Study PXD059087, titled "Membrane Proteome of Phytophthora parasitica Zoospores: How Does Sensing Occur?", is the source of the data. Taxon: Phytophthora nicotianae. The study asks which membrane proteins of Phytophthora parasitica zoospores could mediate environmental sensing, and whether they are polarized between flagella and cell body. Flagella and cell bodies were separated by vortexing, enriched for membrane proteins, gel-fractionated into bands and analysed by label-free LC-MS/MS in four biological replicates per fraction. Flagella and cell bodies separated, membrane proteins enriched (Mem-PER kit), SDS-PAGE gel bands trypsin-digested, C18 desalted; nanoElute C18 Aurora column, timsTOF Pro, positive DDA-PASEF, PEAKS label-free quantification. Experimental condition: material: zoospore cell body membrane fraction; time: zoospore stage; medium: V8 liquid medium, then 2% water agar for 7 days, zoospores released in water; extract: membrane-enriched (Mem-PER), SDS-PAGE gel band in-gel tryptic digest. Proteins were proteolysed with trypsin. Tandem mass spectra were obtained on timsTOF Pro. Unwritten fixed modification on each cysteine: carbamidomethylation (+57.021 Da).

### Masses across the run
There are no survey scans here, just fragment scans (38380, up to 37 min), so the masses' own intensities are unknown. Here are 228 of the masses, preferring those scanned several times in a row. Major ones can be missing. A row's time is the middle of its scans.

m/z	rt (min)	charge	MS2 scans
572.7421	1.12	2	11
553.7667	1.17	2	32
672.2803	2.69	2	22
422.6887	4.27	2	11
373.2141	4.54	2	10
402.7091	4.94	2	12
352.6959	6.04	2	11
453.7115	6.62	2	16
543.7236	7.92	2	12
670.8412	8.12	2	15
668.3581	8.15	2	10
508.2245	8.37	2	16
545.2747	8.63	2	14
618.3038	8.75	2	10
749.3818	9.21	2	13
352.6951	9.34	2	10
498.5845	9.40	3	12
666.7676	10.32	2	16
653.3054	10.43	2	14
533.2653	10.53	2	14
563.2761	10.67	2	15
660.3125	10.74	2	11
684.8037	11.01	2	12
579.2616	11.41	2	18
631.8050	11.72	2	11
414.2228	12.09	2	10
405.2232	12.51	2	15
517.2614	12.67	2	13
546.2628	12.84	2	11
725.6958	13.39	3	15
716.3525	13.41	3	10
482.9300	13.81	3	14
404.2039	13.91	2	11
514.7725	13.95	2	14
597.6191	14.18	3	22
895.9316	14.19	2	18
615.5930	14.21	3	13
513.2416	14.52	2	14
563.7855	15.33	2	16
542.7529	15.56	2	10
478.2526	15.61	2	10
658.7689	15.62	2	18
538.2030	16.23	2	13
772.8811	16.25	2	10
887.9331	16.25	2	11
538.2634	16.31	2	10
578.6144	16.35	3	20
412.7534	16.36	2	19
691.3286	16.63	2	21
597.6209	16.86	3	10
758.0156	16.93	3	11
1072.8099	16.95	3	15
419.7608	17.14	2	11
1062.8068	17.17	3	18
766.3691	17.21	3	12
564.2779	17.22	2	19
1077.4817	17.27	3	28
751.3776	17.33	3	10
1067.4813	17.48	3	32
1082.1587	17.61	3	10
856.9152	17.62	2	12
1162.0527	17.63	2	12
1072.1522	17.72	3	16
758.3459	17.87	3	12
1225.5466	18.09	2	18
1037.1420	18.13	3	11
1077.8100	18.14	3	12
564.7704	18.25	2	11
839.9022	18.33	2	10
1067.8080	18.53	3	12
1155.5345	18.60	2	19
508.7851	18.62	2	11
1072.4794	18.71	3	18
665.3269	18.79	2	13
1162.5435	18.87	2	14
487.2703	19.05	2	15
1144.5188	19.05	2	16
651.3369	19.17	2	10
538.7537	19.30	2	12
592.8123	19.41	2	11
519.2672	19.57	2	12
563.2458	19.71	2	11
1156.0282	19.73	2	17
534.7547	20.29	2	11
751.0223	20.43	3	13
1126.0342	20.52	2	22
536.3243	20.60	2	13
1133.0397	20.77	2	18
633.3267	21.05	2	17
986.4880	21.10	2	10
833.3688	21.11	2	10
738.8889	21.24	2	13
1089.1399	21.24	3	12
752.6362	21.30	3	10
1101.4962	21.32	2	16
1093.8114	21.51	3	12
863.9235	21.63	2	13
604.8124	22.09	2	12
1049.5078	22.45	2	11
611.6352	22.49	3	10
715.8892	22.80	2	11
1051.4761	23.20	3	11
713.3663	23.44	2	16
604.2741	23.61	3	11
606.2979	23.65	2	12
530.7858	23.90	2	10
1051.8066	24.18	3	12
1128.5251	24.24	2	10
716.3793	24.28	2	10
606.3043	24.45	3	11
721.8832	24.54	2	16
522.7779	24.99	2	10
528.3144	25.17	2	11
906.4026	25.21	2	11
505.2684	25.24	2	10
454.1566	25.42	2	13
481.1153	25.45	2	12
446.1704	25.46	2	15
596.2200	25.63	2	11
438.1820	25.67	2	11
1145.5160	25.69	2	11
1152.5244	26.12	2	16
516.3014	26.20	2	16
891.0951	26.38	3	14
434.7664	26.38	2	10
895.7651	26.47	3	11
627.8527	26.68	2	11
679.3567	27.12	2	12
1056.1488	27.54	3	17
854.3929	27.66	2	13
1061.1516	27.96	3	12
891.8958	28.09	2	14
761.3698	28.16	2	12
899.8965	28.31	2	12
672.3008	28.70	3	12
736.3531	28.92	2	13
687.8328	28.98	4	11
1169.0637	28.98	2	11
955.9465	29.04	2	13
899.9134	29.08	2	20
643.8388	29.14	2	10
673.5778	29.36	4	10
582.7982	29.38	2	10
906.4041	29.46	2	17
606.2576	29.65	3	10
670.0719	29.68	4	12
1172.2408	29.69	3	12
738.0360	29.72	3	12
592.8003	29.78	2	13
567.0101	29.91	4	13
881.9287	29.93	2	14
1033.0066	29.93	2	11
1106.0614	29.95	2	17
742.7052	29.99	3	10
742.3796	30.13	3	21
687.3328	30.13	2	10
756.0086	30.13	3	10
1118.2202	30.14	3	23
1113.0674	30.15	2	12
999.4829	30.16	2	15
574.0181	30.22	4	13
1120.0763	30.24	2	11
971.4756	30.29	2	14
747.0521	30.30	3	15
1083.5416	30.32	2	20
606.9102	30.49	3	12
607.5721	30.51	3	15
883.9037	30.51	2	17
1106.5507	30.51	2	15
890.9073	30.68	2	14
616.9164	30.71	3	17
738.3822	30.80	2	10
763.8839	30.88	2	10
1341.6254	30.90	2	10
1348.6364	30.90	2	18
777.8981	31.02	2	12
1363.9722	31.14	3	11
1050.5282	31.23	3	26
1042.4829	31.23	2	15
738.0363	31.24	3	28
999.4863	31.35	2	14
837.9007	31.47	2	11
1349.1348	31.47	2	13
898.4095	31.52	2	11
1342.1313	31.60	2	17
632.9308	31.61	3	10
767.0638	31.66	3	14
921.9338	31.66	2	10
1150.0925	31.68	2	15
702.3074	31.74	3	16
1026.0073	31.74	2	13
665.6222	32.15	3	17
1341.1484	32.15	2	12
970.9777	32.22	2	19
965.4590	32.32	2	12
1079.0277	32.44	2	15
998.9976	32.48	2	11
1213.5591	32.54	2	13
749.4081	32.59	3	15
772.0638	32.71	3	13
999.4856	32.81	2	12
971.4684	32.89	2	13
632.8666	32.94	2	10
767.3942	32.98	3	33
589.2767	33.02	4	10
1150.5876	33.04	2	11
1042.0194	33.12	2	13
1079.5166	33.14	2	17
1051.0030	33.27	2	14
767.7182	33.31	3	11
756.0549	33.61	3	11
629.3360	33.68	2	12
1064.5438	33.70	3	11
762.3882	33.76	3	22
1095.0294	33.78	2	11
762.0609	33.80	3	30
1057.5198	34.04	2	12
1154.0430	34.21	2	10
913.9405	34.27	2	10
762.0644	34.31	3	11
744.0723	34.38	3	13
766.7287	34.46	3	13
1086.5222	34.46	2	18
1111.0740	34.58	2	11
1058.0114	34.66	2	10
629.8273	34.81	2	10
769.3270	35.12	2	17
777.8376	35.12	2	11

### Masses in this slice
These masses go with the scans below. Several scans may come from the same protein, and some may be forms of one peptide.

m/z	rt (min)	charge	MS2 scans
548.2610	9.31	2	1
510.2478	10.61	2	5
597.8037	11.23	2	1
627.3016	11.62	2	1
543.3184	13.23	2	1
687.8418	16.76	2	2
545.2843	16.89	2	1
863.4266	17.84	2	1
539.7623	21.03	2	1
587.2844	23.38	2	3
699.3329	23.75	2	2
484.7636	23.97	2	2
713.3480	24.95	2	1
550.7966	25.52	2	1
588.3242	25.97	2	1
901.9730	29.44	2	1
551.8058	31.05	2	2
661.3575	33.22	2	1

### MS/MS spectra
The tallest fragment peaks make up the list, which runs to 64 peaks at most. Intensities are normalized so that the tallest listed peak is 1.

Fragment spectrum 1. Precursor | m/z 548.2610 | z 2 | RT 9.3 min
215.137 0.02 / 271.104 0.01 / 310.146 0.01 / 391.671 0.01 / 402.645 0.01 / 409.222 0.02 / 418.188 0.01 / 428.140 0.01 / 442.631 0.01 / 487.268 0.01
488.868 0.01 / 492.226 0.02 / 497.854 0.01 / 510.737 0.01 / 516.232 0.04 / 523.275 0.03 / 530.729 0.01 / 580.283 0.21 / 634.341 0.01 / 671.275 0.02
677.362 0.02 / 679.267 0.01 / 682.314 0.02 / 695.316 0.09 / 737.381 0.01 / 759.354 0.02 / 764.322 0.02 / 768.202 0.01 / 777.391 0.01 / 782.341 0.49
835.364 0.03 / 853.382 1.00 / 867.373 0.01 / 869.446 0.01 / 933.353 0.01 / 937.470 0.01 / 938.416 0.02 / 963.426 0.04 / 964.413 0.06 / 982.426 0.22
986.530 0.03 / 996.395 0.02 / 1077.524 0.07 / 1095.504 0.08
Matched peaks: 409.222 = y3+ +AYR; 580.283 = y5+ +GN; 695.316 = y6+ +D; 782.341 = y7+ +S; 391.671 = y7++; 853.382 = y8+ +A; 982.426 = y9+ +E; 516.232 = b5+; 764.322 = y7-H2O+; 835.364 = y8-H2O+; 418.188 = y8-H2O++; 964.413 = y9-H2O+; 215.137 = a2+; 1095.504 = parent+
Top candidate: LEASDGNAYR
Confidence in the match: very high, 99%
Source protein: AP-2 complex subunit alpha (AM588_10003285, W2JM12)

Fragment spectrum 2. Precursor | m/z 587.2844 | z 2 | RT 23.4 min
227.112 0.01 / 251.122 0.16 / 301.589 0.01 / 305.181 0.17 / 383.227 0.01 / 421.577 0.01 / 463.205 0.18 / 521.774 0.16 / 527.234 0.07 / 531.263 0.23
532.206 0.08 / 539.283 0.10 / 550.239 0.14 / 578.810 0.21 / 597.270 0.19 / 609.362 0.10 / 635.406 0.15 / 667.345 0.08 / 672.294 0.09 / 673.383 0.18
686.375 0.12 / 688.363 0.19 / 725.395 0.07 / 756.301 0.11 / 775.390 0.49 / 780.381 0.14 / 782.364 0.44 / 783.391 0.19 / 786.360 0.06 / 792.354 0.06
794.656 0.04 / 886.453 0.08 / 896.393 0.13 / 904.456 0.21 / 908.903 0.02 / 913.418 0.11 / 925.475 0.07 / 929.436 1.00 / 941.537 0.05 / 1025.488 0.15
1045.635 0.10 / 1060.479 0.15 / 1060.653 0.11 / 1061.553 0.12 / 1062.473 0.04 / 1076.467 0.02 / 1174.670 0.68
Matched peaks: 305.181 = y3+ +ASK; 539.283 = y5+ +AY; 667.345 = y6+ +Q; 782.364 = y7+ +D; 929.436 = y8+ +F; 1060.479 = y9+ +M
Top candidate: LMFDQAYASK
Confidence in the match: very high, 99%
Source protein: Long-chain-fatty-acid--CoA ligase (AM587_10008701, W2IPW8)

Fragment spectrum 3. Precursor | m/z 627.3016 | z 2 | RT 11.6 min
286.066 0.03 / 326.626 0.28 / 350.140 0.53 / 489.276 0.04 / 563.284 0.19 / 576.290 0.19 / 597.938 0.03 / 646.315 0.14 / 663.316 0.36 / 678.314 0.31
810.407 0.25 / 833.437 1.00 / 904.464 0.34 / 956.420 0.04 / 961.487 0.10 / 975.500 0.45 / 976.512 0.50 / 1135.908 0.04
Matched peaks: 576.290 = y4+; 663.316 = y5+ +S; 833.437 = y7+ +GI; 904.464 = y8+ +A; 975.500 = y9+ +A; 350.140 = b3+ +YDA; 678.314 = b7+; 976.512 = y9+ isotope
Top candidate: YDAAGISYTHR
Confidence in the match: very high, 99%
Source protein: Isocitrate dehydrogenase [NADP] (AM587_10009468, A0A0W8E0M7)

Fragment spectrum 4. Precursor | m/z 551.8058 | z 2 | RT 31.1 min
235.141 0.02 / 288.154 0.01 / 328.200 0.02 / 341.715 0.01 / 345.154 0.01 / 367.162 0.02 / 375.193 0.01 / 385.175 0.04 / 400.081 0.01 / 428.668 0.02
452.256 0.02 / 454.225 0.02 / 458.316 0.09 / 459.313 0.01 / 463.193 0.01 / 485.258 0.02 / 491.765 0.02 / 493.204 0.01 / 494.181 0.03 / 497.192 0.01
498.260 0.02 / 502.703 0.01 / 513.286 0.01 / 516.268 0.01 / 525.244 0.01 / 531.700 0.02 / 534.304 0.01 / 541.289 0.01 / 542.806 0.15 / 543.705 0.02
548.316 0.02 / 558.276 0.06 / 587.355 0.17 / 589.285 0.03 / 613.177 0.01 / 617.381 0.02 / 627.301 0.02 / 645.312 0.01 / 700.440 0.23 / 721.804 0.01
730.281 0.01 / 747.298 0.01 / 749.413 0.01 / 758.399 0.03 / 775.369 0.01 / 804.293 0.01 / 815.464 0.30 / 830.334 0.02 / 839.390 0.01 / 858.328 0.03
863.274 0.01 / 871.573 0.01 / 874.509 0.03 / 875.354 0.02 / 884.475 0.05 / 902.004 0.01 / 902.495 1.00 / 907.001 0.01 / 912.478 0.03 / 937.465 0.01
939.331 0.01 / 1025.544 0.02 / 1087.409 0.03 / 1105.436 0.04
Matched peaks: 458.316 = y4+; 587.355 = y5+ +E; 700.440 = y6+ +L; 815.464 = y7+ +D; 902.495 = y8+ +S; 288.154 = b3+ +SLS; 516.268 = b5+ +DL; 645.312 = b6+ +E; 758.399 = b7+ +L; 328.200 = y3-NH3+; 341.715 = y6-H2O++; 884.475 = y8-H2O+; 385.175 = b4-H2O+; 498.260 = b5-H2O+; 627.301 = b6-H2O+; 542.806 = parent-H2O++
Top candidate: SLSDLELIGR
Confidence in the match: very high, 99%
Source protein: Long-chain-fatty-acid--CoA ligase (AM587_10008701, W2IPW8)

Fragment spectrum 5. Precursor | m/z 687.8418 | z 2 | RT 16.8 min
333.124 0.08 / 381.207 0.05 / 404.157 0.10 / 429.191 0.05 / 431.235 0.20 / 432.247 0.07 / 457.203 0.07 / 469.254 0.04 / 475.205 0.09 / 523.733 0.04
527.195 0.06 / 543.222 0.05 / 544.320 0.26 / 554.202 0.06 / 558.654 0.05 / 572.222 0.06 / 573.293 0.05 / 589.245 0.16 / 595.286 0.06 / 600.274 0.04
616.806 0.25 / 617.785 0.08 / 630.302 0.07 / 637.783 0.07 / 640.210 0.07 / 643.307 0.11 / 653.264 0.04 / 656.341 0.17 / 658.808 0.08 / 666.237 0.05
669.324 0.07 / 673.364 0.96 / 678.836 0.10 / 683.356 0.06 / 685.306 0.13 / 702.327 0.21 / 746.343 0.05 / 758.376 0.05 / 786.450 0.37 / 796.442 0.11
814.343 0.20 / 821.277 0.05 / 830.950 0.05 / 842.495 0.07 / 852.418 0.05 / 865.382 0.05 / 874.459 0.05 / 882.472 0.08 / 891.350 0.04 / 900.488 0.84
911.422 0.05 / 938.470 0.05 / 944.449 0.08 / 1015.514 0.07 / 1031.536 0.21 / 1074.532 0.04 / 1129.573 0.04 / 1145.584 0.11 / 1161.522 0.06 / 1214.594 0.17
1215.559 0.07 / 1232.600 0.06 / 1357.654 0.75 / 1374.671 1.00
Matched peaks: 431.235 = y3+ +QQR; 544.320 = y4+ +I; 673.364 = y5+ +E; 786.450 = y6+ +L; 900.488 = y7+ +N; 1031.536 = y8+ +M; 1145.584 = y9+ +N; 573.293 = y9++; 1232.600 = y10+ +S; 616.806 = y10++; 475.205 = b5+; 589.245 = b6+ +N; 702.327 = b7+ +L; 944.449 = b9+ +EI; 656.341 = y5-NH3+; 882.472 = y7-H2O+; 1214.594 = y10-H2O+; 1215.559 = y10-NH3+; 643.307 = y11-H2O++; 572.222 = b6-NH3+; 685.306 = b7-NH3+; 814.343 = b8-NH3+; 678.836 = parent-H2O++; 333.124 = int. SNM
Top candidate: AASNMNLEIQQR
Confidence in the match: very high, 99%
Source protein: AP-2 complex subunit alpha (AM588_10003285, W2JM12)

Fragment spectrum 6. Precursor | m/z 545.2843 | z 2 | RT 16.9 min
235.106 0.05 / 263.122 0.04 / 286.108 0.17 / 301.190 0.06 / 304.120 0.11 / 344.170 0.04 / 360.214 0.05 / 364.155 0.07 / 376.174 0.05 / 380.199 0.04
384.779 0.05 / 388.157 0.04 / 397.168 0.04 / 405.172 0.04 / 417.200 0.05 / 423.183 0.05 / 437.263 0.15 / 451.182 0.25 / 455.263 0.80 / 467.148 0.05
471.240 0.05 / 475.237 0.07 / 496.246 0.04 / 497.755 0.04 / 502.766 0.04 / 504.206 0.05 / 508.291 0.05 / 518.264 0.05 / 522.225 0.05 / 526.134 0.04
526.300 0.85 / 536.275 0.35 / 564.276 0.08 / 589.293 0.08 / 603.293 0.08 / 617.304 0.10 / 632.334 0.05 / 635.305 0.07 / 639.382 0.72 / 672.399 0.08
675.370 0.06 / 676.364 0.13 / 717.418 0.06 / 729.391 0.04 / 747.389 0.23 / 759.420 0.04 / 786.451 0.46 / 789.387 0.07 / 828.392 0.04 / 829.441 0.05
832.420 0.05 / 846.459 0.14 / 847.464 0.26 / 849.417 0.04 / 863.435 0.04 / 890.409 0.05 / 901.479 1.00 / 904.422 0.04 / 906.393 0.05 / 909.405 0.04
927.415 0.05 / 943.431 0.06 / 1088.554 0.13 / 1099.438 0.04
Matched peaks: 301.190 = y3+ +PGK; 455.263 = y5+ +PG; 526.300 = y6+ +A; 639.382 = y7+ +I; 786.451 = y8+ +F; 901.479 = y9+ +D; 304.120 = b3+ +STD; 451.182 = b4+ +F; 564.276 = b5+ +I; 635.305 = b6+ +A; 789.387 = b8+ +PG; 286.108 = b3-H2O+; 617.304 = b6-H2O+; 536.275 = parent-H2O++
Top candidate: STDFIAPGPGK
Confidence in the match: very high, 99%
Source protein: Isocitrate dehydrogenase [NADP] (AM587_10009468, A0A0W8E0M7)

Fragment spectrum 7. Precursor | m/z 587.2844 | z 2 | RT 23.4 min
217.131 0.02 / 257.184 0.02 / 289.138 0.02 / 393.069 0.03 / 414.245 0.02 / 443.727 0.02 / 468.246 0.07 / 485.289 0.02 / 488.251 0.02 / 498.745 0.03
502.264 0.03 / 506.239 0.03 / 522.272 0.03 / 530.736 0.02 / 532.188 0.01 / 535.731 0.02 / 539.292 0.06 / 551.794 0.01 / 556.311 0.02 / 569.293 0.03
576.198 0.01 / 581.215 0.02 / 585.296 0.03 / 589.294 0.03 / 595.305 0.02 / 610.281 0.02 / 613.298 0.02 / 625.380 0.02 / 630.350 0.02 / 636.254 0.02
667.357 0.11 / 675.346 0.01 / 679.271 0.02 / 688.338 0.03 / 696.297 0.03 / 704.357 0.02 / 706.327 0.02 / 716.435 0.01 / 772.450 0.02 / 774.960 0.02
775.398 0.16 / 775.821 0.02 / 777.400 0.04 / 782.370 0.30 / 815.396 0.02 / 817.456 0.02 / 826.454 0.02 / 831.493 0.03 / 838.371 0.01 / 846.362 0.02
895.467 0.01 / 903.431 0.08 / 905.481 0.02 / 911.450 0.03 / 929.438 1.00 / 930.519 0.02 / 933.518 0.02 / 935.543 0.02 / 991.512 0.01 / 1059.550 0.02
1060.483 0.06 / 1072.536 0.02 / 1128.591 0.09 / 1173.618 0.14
The same precursor as scan 2 and at about the same time. The peaks in common include scan 2's y5+, y7+, y8+ and y9+.
Matched peaks: 468.246 = y4+; 539.292 = y5+ +A; 782.370 = y7+ +DQ; 929.438 = y8+ +F; 1060.483 = y9+ +M; 530.736 = y9++; 706.327 = b6+
Top candidate: LMFDQAYASK
Confidence in the match: very high, 98%
Source protein: Long-chain-fatty-acid--CoA ligase (AM587_10008701, W2IPW8)

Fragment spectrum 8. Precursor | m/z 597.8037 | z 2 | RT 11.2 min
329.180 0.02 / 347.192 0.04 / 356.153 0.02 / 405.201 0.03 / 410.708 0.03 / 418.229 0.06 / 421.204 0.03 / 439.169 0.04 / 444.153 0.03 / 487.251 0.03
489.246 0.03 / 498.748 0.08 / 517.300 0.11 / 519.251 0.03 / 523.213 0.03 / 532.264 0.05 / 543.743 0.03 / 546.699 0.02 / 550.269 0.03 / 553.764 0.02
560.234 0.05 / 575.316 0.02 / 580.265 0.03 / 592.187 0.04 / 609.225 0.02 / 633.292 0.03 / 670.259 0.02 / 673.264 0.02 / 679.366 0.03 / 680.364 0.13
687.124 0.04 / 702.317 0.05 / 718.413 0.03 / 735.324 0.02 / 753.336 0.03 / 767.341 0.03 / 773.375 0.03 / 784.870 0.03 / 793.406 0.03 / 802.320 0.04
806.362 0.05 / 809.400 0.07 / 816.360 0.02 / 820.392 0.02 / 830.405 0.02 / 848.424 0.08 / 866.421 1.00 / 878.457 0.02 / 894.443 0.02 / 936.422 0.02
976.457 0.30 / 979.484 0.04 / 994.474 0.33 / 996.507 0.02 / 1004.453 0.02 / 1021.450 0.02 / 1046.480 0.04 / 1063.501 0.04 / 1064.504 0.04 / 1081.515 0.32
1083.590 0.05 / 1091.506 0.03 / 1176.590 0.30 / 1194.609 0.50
Matched peaks: 347.192 = y3+ +AEK; 418.229 = y4+ +A; 517.300 = y5+ +V; 680.364 = y6+ +Y; 809.400 = y7+ +E; 405.201 = y7++; 866.421 = y8+ +G; 994.474 = y9+ +Q; 1081.515 = y10+ +S; 329.180 = b3+ +LSQ; 848.424 = b8+; 976.457 = y9-H2O+; 1063.501 = y10-H2O+; 1064.504 = y10-NH3+; 532.264 = y10-H2O++; 830.405 = b8-H2O+
Top candidate: LSQGEYVAAEK
Confidence in the match: very high, 99%
Source protein: Long-chain-fatty-acid--CoA ligase (AM587_10008701, W2IPW8)

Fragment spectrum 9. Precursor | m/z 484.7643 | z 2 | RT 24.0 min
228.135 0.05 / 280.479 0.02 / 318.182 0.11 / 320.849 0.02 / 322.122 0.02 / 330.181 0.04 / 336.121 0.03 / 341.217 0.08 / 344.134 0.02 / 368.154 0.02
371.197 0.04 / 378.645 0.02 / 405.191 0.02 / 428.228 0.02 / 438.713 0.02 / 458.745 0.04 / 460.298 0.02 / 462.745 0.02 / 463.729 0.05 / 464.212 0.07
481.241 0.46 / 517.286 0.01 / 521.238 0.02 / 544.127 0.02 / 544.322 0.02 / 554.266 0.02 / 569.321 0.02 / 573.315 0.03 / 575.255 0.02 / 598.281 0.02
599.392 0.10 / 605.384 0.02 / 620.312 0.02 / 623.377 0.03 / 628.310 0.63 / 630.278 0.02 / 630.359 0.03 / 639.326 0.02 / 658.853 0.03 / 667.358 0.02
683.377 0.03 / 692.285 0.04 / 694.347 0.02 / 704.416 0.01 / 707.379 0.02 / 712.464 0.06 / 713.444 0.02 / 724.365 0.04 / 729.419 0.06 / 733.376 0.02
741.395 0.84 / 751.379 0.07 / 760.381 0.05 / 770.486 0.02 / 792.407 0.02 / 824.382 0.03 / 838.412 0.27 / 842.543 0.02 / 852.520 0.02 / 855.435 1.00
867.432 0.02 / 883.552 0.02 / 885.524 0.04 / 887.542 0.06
Matched peaks: 318.182 = y3+ +GNK; 481.241 = y4+ +Y; 628.310 = y5+ +F; 741.395 = y6+ +L; 371.197 = y6++; 855.435 = y7+ +N; 428.228 = y7++; 228.135 = b2+ +IN; 341.217 = b3+ +L; 464.212 = y4-NH3+; 724.365 = y6-NH3+; 838.412 = y7-NH3+
Top candidate: INLFYGNK
Confidence in the match: very high, 99%
Source protein: AP-2 complex subunit alpha (AM588_10003285, W2JM12)

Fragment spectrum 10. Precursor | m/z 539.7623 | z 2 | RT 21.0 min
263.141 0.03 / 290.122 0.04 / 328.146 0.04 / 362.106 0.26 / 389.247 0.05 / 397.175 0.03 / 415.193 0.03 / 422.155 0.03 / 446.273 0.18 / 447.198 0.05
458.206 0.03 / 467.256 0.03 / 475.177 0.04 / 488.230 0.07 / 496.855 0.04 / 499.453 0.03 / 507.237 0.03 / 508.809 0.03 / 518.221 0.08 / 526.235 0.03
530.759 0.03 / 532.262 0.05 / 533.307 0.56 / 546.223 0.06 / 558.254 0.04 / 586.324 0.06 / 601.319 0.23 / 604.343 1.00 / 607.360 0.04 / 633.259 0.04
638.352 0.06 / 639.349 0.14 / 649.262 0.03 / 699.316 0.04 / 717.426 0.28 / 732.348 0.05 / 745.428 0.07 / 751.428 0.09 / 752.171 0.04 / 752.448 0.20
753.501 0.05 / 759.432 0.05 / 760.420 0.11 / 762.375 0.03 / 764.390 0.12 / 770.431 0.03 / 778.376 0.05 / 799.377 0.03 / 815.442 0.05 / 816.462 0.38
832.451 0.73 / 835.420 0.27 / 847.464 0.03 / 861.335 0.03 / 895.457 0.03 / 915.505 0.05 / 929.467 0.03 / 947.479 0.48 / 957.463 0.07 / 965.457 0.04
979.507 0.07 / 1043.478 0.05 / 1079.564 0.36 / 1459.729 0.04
Matched peaks: 389.247 = y3+ +LTR; 446.273 = y4+ +G; 533.307 = y5+ +S; 604.343 = y6+ +A; 717.426 = y7+ +L; 832.451 = y8+ +D; 947.479 = y9+ +D; 362.106 = b3+ +MDD; 546.223 = b5+ +LA; 633.259 = b6+ +S; 586.324 = y6-H2O+; 929.467 = y9-H2O+; 530.759 = parent-H2O++
Top candidate: MDDLASGLTR
Confidence in the match: very high, 99%
Source protein: Long-chain-fatty-acid--CoA ligase (AM587_10008701, W2IPW8)

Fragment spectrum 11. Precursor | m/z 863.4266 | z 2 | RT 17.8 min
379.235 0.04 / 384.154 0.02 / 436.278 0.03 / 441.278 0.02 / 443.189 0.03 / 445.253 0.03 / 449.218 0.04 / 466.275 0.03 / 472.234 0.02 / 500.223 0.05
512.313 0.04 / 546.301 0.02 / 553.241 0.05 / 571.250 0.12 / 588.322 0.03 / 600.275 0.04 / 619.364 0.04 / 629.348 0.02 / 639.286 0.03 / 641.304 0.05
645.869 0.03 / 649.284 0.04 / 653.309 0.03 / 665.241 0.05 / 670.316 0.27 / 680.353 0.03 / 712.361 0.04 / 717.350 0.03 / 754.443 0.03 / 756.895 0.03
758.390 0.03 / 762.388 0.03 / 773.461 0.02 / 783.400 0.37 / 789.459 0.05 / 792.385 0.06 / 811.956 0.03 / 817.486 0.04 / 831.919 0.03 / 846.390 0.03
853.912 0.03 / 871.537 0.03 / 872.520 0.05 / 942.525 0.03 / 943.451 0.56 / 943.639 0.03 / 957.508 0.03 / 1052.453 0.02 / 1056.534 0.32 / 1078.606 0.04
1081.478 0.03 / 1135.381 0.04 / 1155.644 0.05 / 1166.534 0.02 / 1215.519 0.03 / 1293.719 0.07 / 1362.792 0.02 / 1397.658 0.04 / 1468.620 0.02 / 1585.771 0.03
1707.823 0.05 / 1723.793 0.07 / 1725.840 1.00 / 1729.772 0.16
Matched peaks: 717.350 = y7+; 846.390 = y8+ +E; 943.451 = y9+ +P; 472.234 = y9++; 1056.534 = y10+ +L; 792.385 = y17++; 443.189 = b6+; 571.250 = b8+ +GA; 670.316 = b9+ +V; 783.400 = b10+ +L; 553.241 = b8-H2O+; 1725.840 = parent+
Top candidate: AAAGGDGAVLPEEGATSPR
Confidence in the match: high, 90%
Source protein: AP-2 complex subunit alpha (AM588_10003285, W2JM12)

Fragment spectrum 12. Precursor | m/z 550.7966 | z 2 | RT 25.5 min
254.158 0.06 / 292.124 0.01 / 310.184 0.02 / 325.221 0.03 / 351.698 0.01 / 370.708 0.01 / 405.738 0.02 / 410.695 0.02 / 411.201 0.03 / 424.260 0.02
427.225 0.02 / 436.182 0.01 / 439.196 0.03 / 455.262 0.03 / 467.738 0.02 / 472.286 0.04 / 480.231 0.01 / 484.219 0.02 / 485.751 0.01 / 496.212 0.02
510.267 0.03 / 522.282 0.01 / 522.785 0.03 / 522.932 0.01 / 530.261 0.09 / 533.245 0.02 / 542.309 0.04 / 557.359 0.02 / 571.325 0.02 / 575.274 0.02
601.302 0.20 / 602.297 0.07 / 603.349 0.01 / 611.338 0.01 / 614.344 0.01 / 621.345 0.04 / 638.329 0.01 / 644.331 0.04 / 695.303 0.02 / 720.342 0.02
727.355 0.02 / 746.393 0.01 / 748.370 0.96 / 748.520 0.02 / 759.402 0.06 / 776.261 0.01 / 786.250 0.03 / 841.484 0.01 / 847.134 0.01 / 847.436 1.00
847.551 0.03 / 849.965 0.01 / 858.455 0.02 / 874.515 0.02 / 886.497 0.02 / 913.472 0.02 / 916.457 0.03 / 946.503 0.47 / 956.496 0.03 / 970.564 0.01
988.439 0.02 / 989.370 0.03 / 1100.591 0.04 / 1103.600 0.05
Matched peaks: 530.261 = y4+; 601.302 = y5+ +A; 748.370 = y6+ +F; 847.436 = y7+ +V; 946.503 = y8+ +V; 522.282 = y9++ +P; 571.325 = b6+; 439.196 = int. FAGY
Top candidate: GPVVFAGYYK
Confidence in the match: very high, 99%
Source protein: Long-chain-fatty-acid--CoA ligase (AM587_10008701, W2IPW8)

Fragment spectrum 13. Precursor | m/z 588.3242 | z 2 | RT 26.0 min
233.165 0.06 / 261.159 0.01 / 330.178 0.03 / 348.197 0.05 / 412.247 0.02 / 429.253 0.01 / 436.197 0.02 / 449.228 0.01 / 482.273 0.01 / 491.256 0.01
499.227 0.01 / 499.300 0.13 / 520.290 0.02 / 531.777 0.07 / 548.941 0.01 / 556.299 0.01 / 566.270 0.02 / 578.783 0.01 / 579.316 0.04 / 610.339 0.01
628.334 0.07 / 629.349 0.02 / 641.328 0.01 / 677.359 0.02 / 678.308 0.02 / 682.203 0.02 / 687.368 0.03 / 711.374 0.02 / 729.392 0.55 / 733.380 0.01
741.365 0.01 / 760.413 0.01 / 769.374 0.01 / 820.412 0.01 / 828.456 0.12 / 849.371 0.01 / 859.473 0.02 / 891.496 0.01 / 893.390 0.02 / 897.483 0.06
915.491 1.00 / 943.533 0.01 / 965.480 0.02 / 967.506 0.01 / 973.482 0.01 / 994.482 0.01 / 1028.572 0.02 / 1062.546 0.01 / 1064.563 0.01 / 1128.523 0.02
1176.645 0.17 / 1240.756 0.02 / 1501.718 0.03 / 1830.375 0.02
Matched peaks: 499.300 = y4+; 628.334 = y5+ +E; 729.392 = y6+ +T; 828.456 = y7+ +V; 915.491 = y8+ +S; 1028.572 = y9+ +I; 261.159 = b2+ +FI; 348.197 = b3+ +S; 677.359 = b6+ +VTE; 482.273 = y4-NH3+; 610.339 = y5-H2O+; 711.374 = y6-H2O+; 897.483 = y8-H2O+; 330.178 = b3-H2O+; 429.253 = b4-H2O+; 233.165 = a2+; 579.316 = parent-H2O++
Top candidate: FISVTEPNIR
Confidence in the match: very high, 99%
Source protein: AP-2 complex subunit alpha (AM588_10003285, W2JM12)

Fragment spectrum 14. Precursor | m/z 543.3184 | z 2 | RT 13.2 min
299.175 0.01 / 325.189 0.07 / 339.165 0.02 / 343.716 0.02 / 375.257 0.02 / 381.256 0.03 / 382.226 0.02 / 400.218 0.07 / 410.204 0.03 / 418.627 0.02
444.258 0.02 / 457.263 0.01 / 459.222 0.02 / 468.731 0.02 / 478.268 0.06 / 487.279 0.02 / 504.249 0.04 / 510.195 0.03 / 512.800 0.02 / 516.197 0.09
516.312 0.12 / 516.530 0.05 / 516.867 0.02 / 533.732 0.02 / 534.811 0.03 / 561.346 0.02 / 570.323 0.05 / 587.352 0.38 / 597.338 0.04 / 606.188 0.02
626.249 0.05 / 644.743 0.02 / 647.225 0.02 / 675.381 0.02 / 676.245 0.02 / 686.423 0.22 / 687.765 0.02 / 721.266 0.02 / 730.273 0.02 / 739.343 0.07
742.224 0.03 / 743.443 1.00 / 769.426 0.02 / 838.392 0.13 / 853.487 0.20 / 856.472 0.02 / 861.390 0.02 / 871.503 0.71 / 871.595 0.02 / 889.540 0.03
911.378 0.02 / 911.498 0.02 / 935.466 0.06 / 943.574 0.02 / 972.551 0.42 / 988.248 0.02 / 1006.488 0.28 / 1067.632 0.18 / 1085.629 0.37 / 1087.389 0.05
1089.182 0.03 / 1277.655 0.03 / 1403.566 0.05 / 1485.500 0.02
Matched peaks: 516.312 = y6+; 587.352 = y7+ +A; 686.423 = y8+ +V; 343.716 = y8++; 743.443 = y9+ +G; 871.503 = y10+ +Q; 972.551 = y11+ +T; 400.218 = b4+; 570.323 = b6+ +VA; 769.426 = b9+ +AAG; 478.268 = y11-NH3++; 325.189 = b3-H2O+; 534.811 = parent-NH3++; 1085.629 = parent+; 299.175 = int. GVAA
Top candidate: ITQGVAAAGGLK
Confidence in the match: very high, 99%
Source protein: Long-chain-fatty-acid--CoA ligase (AM587_10008701, W2IPW8)

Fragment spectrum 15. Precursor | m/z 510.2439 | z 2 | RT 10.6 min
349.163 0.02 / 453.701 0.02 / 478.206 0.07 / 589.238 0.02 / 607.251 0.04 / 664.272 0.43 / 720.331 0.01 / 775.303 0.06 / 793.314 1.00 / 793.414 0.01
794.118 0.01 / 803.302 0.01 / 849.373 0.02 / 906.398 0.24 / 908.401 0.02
Matched peaks: 349.163 = y2+ +CR[Methyl]; 478.206 = y3+ +E; 607.251 = y4+ +E; 664.272 = y5+ +G; 793.314 = y6+ +E; 906.398 = y7+ +L; 453.701 = y7++; 589.238 = y4-H2O+; 775.303 = y6-H2O+
Top candidate: LLEGEECR[Methyl]
Confidence in the match: low, 50%
Lower-ranked matches: LLEGEE[Methyl]CR (low, 40%)
Same sequence; the site is what is uncertain.

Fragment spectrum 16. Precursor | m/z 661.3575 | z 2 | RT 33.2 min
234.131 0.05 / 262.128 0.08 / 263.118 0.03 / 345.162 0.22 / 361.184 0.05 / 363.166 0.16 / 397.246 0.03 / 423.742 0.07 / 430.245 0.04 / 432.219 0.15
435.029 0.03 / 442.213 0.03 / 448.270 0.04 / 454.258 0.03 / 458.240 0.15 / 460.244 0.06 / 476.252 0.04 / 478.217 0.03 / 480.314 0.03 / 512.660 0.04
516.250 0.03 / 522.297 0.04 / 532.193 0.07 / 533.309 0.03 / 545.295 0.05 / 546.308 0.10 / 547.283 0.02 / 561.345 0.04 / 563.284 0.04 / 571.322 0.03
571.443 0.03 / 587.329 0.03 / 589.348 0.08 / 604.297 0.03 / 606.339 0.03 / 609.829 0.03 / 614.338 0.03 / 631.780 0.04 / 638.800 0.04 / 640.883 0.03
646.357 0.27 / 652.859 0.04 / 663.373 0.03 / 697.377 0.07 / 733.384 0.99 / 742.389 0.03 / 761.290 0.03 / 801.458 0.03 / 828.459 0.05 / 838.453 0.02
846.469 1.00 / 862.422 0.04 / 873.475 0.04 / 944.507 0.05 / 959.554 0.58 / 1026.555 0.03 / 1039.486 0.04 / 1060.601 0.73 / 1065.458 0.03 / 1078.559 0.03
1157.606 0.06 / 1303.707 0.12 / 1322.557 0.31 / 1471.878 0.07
Matched peaks: 361.184 = y3+ +GER; 432.219 = y4+ +A; 646.357 = y6+ +TL; 733.384 = y7+ +S; 846.469 = y8+ +I; 423.742 = y8++; 959.554 = y9+ +I; 1060.601 = y10+ +T; 363.166 = b3+ +NFT; 476.252 = b4+ +I; 828.459 = y8-H2O+; 522.297 = y10-NH3++; 458.240 = b4-H2O+; 571.322 = b5-H2O+; 873.475 = b8-NH3+; 944.507 = b9-NH3+
Top candidate: NFTIISTLAGER
Confidence in the match: very high, 99%
Source protein: Long-chain-fatty-acid--CoA ligase (AM587_10008701, W2IPW8)

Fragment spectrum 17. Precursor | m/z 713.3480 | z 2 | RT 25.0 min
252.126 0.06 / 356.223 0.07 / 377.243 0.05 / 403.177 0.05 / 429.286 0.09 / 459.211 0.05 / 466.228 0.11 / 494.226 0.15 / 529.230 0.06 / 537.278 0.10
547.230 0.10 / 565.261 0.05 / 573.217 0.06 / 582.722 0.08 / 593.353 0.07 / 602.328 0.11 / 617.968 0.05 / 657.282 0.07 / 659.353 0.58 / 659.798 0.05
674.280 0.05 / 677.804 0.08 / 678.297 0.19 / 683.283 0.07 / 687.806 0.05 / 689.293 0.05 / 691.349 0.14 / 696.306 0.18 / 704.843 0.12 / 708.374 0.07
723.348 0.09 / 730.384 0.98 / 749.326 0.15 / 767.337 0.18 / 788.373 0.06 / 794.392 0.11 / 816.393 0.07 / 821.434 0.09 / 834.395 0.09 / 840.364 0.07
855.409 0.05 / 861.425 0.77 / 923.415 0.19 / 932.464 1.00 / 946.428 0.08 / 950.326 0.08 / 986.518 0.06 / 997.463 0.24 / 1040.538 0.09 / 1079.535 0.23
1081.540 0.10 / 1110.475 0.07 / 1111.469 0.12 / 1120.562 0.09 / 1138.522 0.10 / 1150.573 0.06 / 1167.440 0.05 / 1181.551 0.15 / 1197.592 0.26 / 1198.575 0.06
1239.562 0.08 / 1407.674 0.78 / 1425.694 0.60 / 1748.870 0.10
Matched peaks: 602.328 = y5+; 659.353 = y6+ +G; 730.384 = y7+ +A; 861.425 = y8+ +M; 932.464 = y9+ +A; 1079.535 = y10+ +F; 1150.573 = y11+ +A; 494.226 = b5+; 565.261 = b6+ +A; 696.306 = b7+ +M; 767.337 = b8+ +A; 678.297 = b7-H2O+; 749.326 = b8-H2O+; 466.228 = a5+; 704.843 = parent-NH3++
Top candidate: TSSAFAMAGQDALR
Confidence in the match: very high, 99%
Source protein: AP-2 complex subunit alpha (AM588_10003285, W2JM12)

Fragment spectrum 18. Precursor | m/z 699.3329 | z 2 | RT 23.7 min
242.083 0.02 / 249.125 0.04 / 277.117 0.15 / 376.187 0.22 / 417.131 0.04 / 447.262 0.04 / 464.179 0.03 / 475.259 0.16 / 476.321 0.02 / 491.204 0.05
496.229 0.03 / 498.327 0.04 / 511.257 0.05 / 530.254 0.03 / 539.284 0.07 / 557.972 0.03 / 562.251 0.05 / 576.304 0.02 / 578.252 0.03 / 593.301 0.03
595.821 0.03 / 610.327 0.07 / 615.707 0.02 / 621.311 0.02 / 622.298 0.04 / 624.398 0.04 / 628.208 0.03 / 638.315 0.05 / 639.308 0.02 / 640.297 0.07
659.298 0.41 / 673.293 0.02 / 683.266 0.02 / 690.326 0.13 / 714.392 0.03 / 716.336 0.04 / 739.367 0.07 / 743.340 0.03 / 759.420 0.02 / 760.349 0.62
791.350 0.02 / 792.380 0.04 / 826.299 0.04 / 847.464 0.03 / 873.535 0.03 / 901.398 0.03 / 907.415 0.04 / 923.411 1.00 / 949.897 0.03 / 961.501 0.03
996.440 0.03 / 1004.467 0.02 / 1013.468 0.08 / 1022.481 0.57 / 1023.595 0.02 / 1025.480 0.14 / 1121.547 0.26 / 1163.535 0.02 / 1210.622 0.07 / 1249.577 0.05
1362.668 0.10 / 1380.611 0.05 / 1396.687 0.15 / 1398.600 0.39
Matched peaks: 491.204 = y5+; 562.251 = y6+ +A; 659.298 = y7+ +P; 760.349 = y8+ +T; 923.411 = y9+ +Y; 1121.547 = y11+ +VV; 277.117 = b2+ +FE; 376.187 = b3+ +V; 475.259 = b4+ +V; 638.315 = b5+ +Y; 739.367 = b6+ +T; 1022.481 = b9+ +PAD; 1004.467 = b9-H2O+; 249.125 = a2+; 447.262 = a4+; 610.327 = a5+; 690.326 = parent-H2O++
Top candidate: FEVVYTPADGGDK
Confidence in the match: very high, 99%
Source protein: Isocitrate dehydrogenase [NADP] (AM587_10009468, A0A0W8E0M7)

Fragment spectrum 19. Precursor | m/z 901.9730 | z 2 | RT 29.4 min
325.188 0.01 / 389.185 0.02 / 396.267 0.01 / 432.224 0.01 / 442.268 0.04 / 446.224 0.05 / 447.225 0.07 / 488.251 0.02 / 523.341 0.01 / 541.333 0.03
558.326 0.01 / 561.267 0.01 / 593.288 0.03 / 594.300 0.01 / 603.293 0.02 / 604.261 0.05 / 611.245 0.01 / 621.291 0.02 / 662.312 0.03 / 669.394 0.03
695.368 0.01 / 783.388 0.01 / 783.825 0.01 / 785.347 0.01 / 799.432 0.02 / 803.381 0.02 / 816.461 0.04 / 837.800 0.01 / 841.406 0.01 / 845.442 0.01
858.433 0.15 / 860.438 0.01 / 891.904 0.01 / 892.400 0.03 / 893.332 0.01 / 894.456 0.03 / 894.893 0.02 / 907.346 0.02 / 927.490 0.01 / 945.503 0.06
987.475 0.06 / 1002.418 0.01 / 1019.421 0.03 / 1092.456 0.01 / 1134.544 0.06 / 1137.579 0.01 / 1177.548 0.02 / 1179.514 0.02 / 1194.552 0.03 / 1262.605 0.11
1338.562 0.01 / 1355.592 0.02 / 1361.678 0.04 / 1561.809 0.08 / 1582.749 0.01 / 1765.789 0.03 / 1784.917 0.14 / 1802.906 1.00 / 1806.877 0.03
Matched peaks: 432.224 = y3+ +EQR; 561.267 = y4+ +E; 662.312 = y5+ +T; 858.433 = y7+ +PV; 987.475 = y8+ +E; 1134.544 = y9+ +F; 1262.605 = y10+ +Q; 1361.678 = y11+ +V; 1561.809 = y13+ +TV; 845.442 = y14++ +Q; 442.268 = b4+; 541.333 = b5+ +V; 669.394 = b6+ +Q; 816.461 = b7+ +F; 945.503 = b8+ +E; 841.406 = y7-NH3+; 325.188 = b3-H2O+; 799.432 = b7-NH3+; 927.490 = b8-H2O+
Top candidate: LQTVVQFEPVTEEQR
Confidence in the match: very high, 99%
Source protein: Long-chain-fatty-acid--CoA ligase (AM587_10008701, W2IPW8)

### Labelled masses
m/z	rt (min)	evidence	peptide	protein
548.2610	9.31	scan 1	LEASDGNAYR	AP-2 complex subunit alpha (W2JM12)
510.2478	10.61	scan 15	LLEGEECR[Methyl] (site uncertain)	-
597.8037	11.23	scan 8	LSQGEYVAAEK	Long-chain-fatty-acid--CoA ligase (W2IPW8)
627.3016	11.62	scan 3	YDAAGISYTHR	Isocitrate dehydrogenase [NADP] (A0A0W8E0M7)
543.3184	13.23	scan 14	ITQGVAAAGGLK	Long-chain-fatty-acid--CoA ligase (W2IPW8)
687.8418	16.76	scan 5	AASNMNLEIQQR	AP-2 complex subunit alpha (W2JM12)
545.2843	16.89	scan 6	STDFIAPGPGK	Isocitrate dehydrogenase [NADP] (A0A0W8E0M7)
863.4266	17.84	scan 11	AAAGGDGAVLPEEGATSPR	AP-2 complex subunit alpha (W2JM12)
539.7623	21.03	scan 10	MDDLASGLTR	Long-chain-fatty-acid--CoA ligase (W2IPW8)
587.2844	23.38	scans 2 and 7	LMFDQAYASK	Long-chain-fatty-acid--CoA ligase (W2IPW8)
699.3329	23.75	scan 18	FEVVYTPADGGDK	Isocitrate dehydrogenase [NADP] (A0A0W8E0M7)
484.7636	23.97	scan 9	INLFYGNK	AP-2 complex subunit alpha (W2JM12)
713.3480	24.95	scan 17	TSSAFAMAGQDALR	AP-2 complex subunit alpha (W2JM12)
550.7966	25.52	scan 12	GPVVFAGYYK	Long-chain-fatty-acid--CoA ligase (W2IPW8)
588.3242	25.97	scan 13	FISVTEPNIR	AP-2 complex subunit alpha (W2JM12)
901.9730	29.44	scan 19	LQTVVQFEPVTEEQR	Long-chain-fatty-acid--CoA ligase (W2IPW8)
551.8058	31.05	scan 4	SLSDLELIGR	Long-chain-fatty-acid--CoA ligase (W2IPW8)
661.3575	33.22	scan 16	NFTIISTLAGER	Long-chain-fatty-acid--CoA ligase (W2IPW8)

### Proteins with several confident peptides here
- Scans 1, 5, 9, 11, 13 and 17: 6 peptides of AP-2 complex subunit alpha (AM588_10003285, W2JM12). These scans cover residues 353-362, 593-604, 653-671, 699-712, 780-787 and 954-963 of its 987 residues.
- Scans 2, 4, 7, 8, 10, 12, 14, 16 and 19: 8 peptides of Long-chain-fatty-acid--CoA ligase (AM587_10008701, W2IPW8). These scans cover residues 100-109, 187-201, 213-222, 258-269, 339-350, 352-361, 478-487 and 528-538 of its 666 residues.
- Scans 3, 6 and 18: 3 peptides of Isocitrate dehydrogenase [NADP] (AM587_10009468, A0A0W8E0M7). These scans cover residues 160-183 and 257-267 of its 427 residues.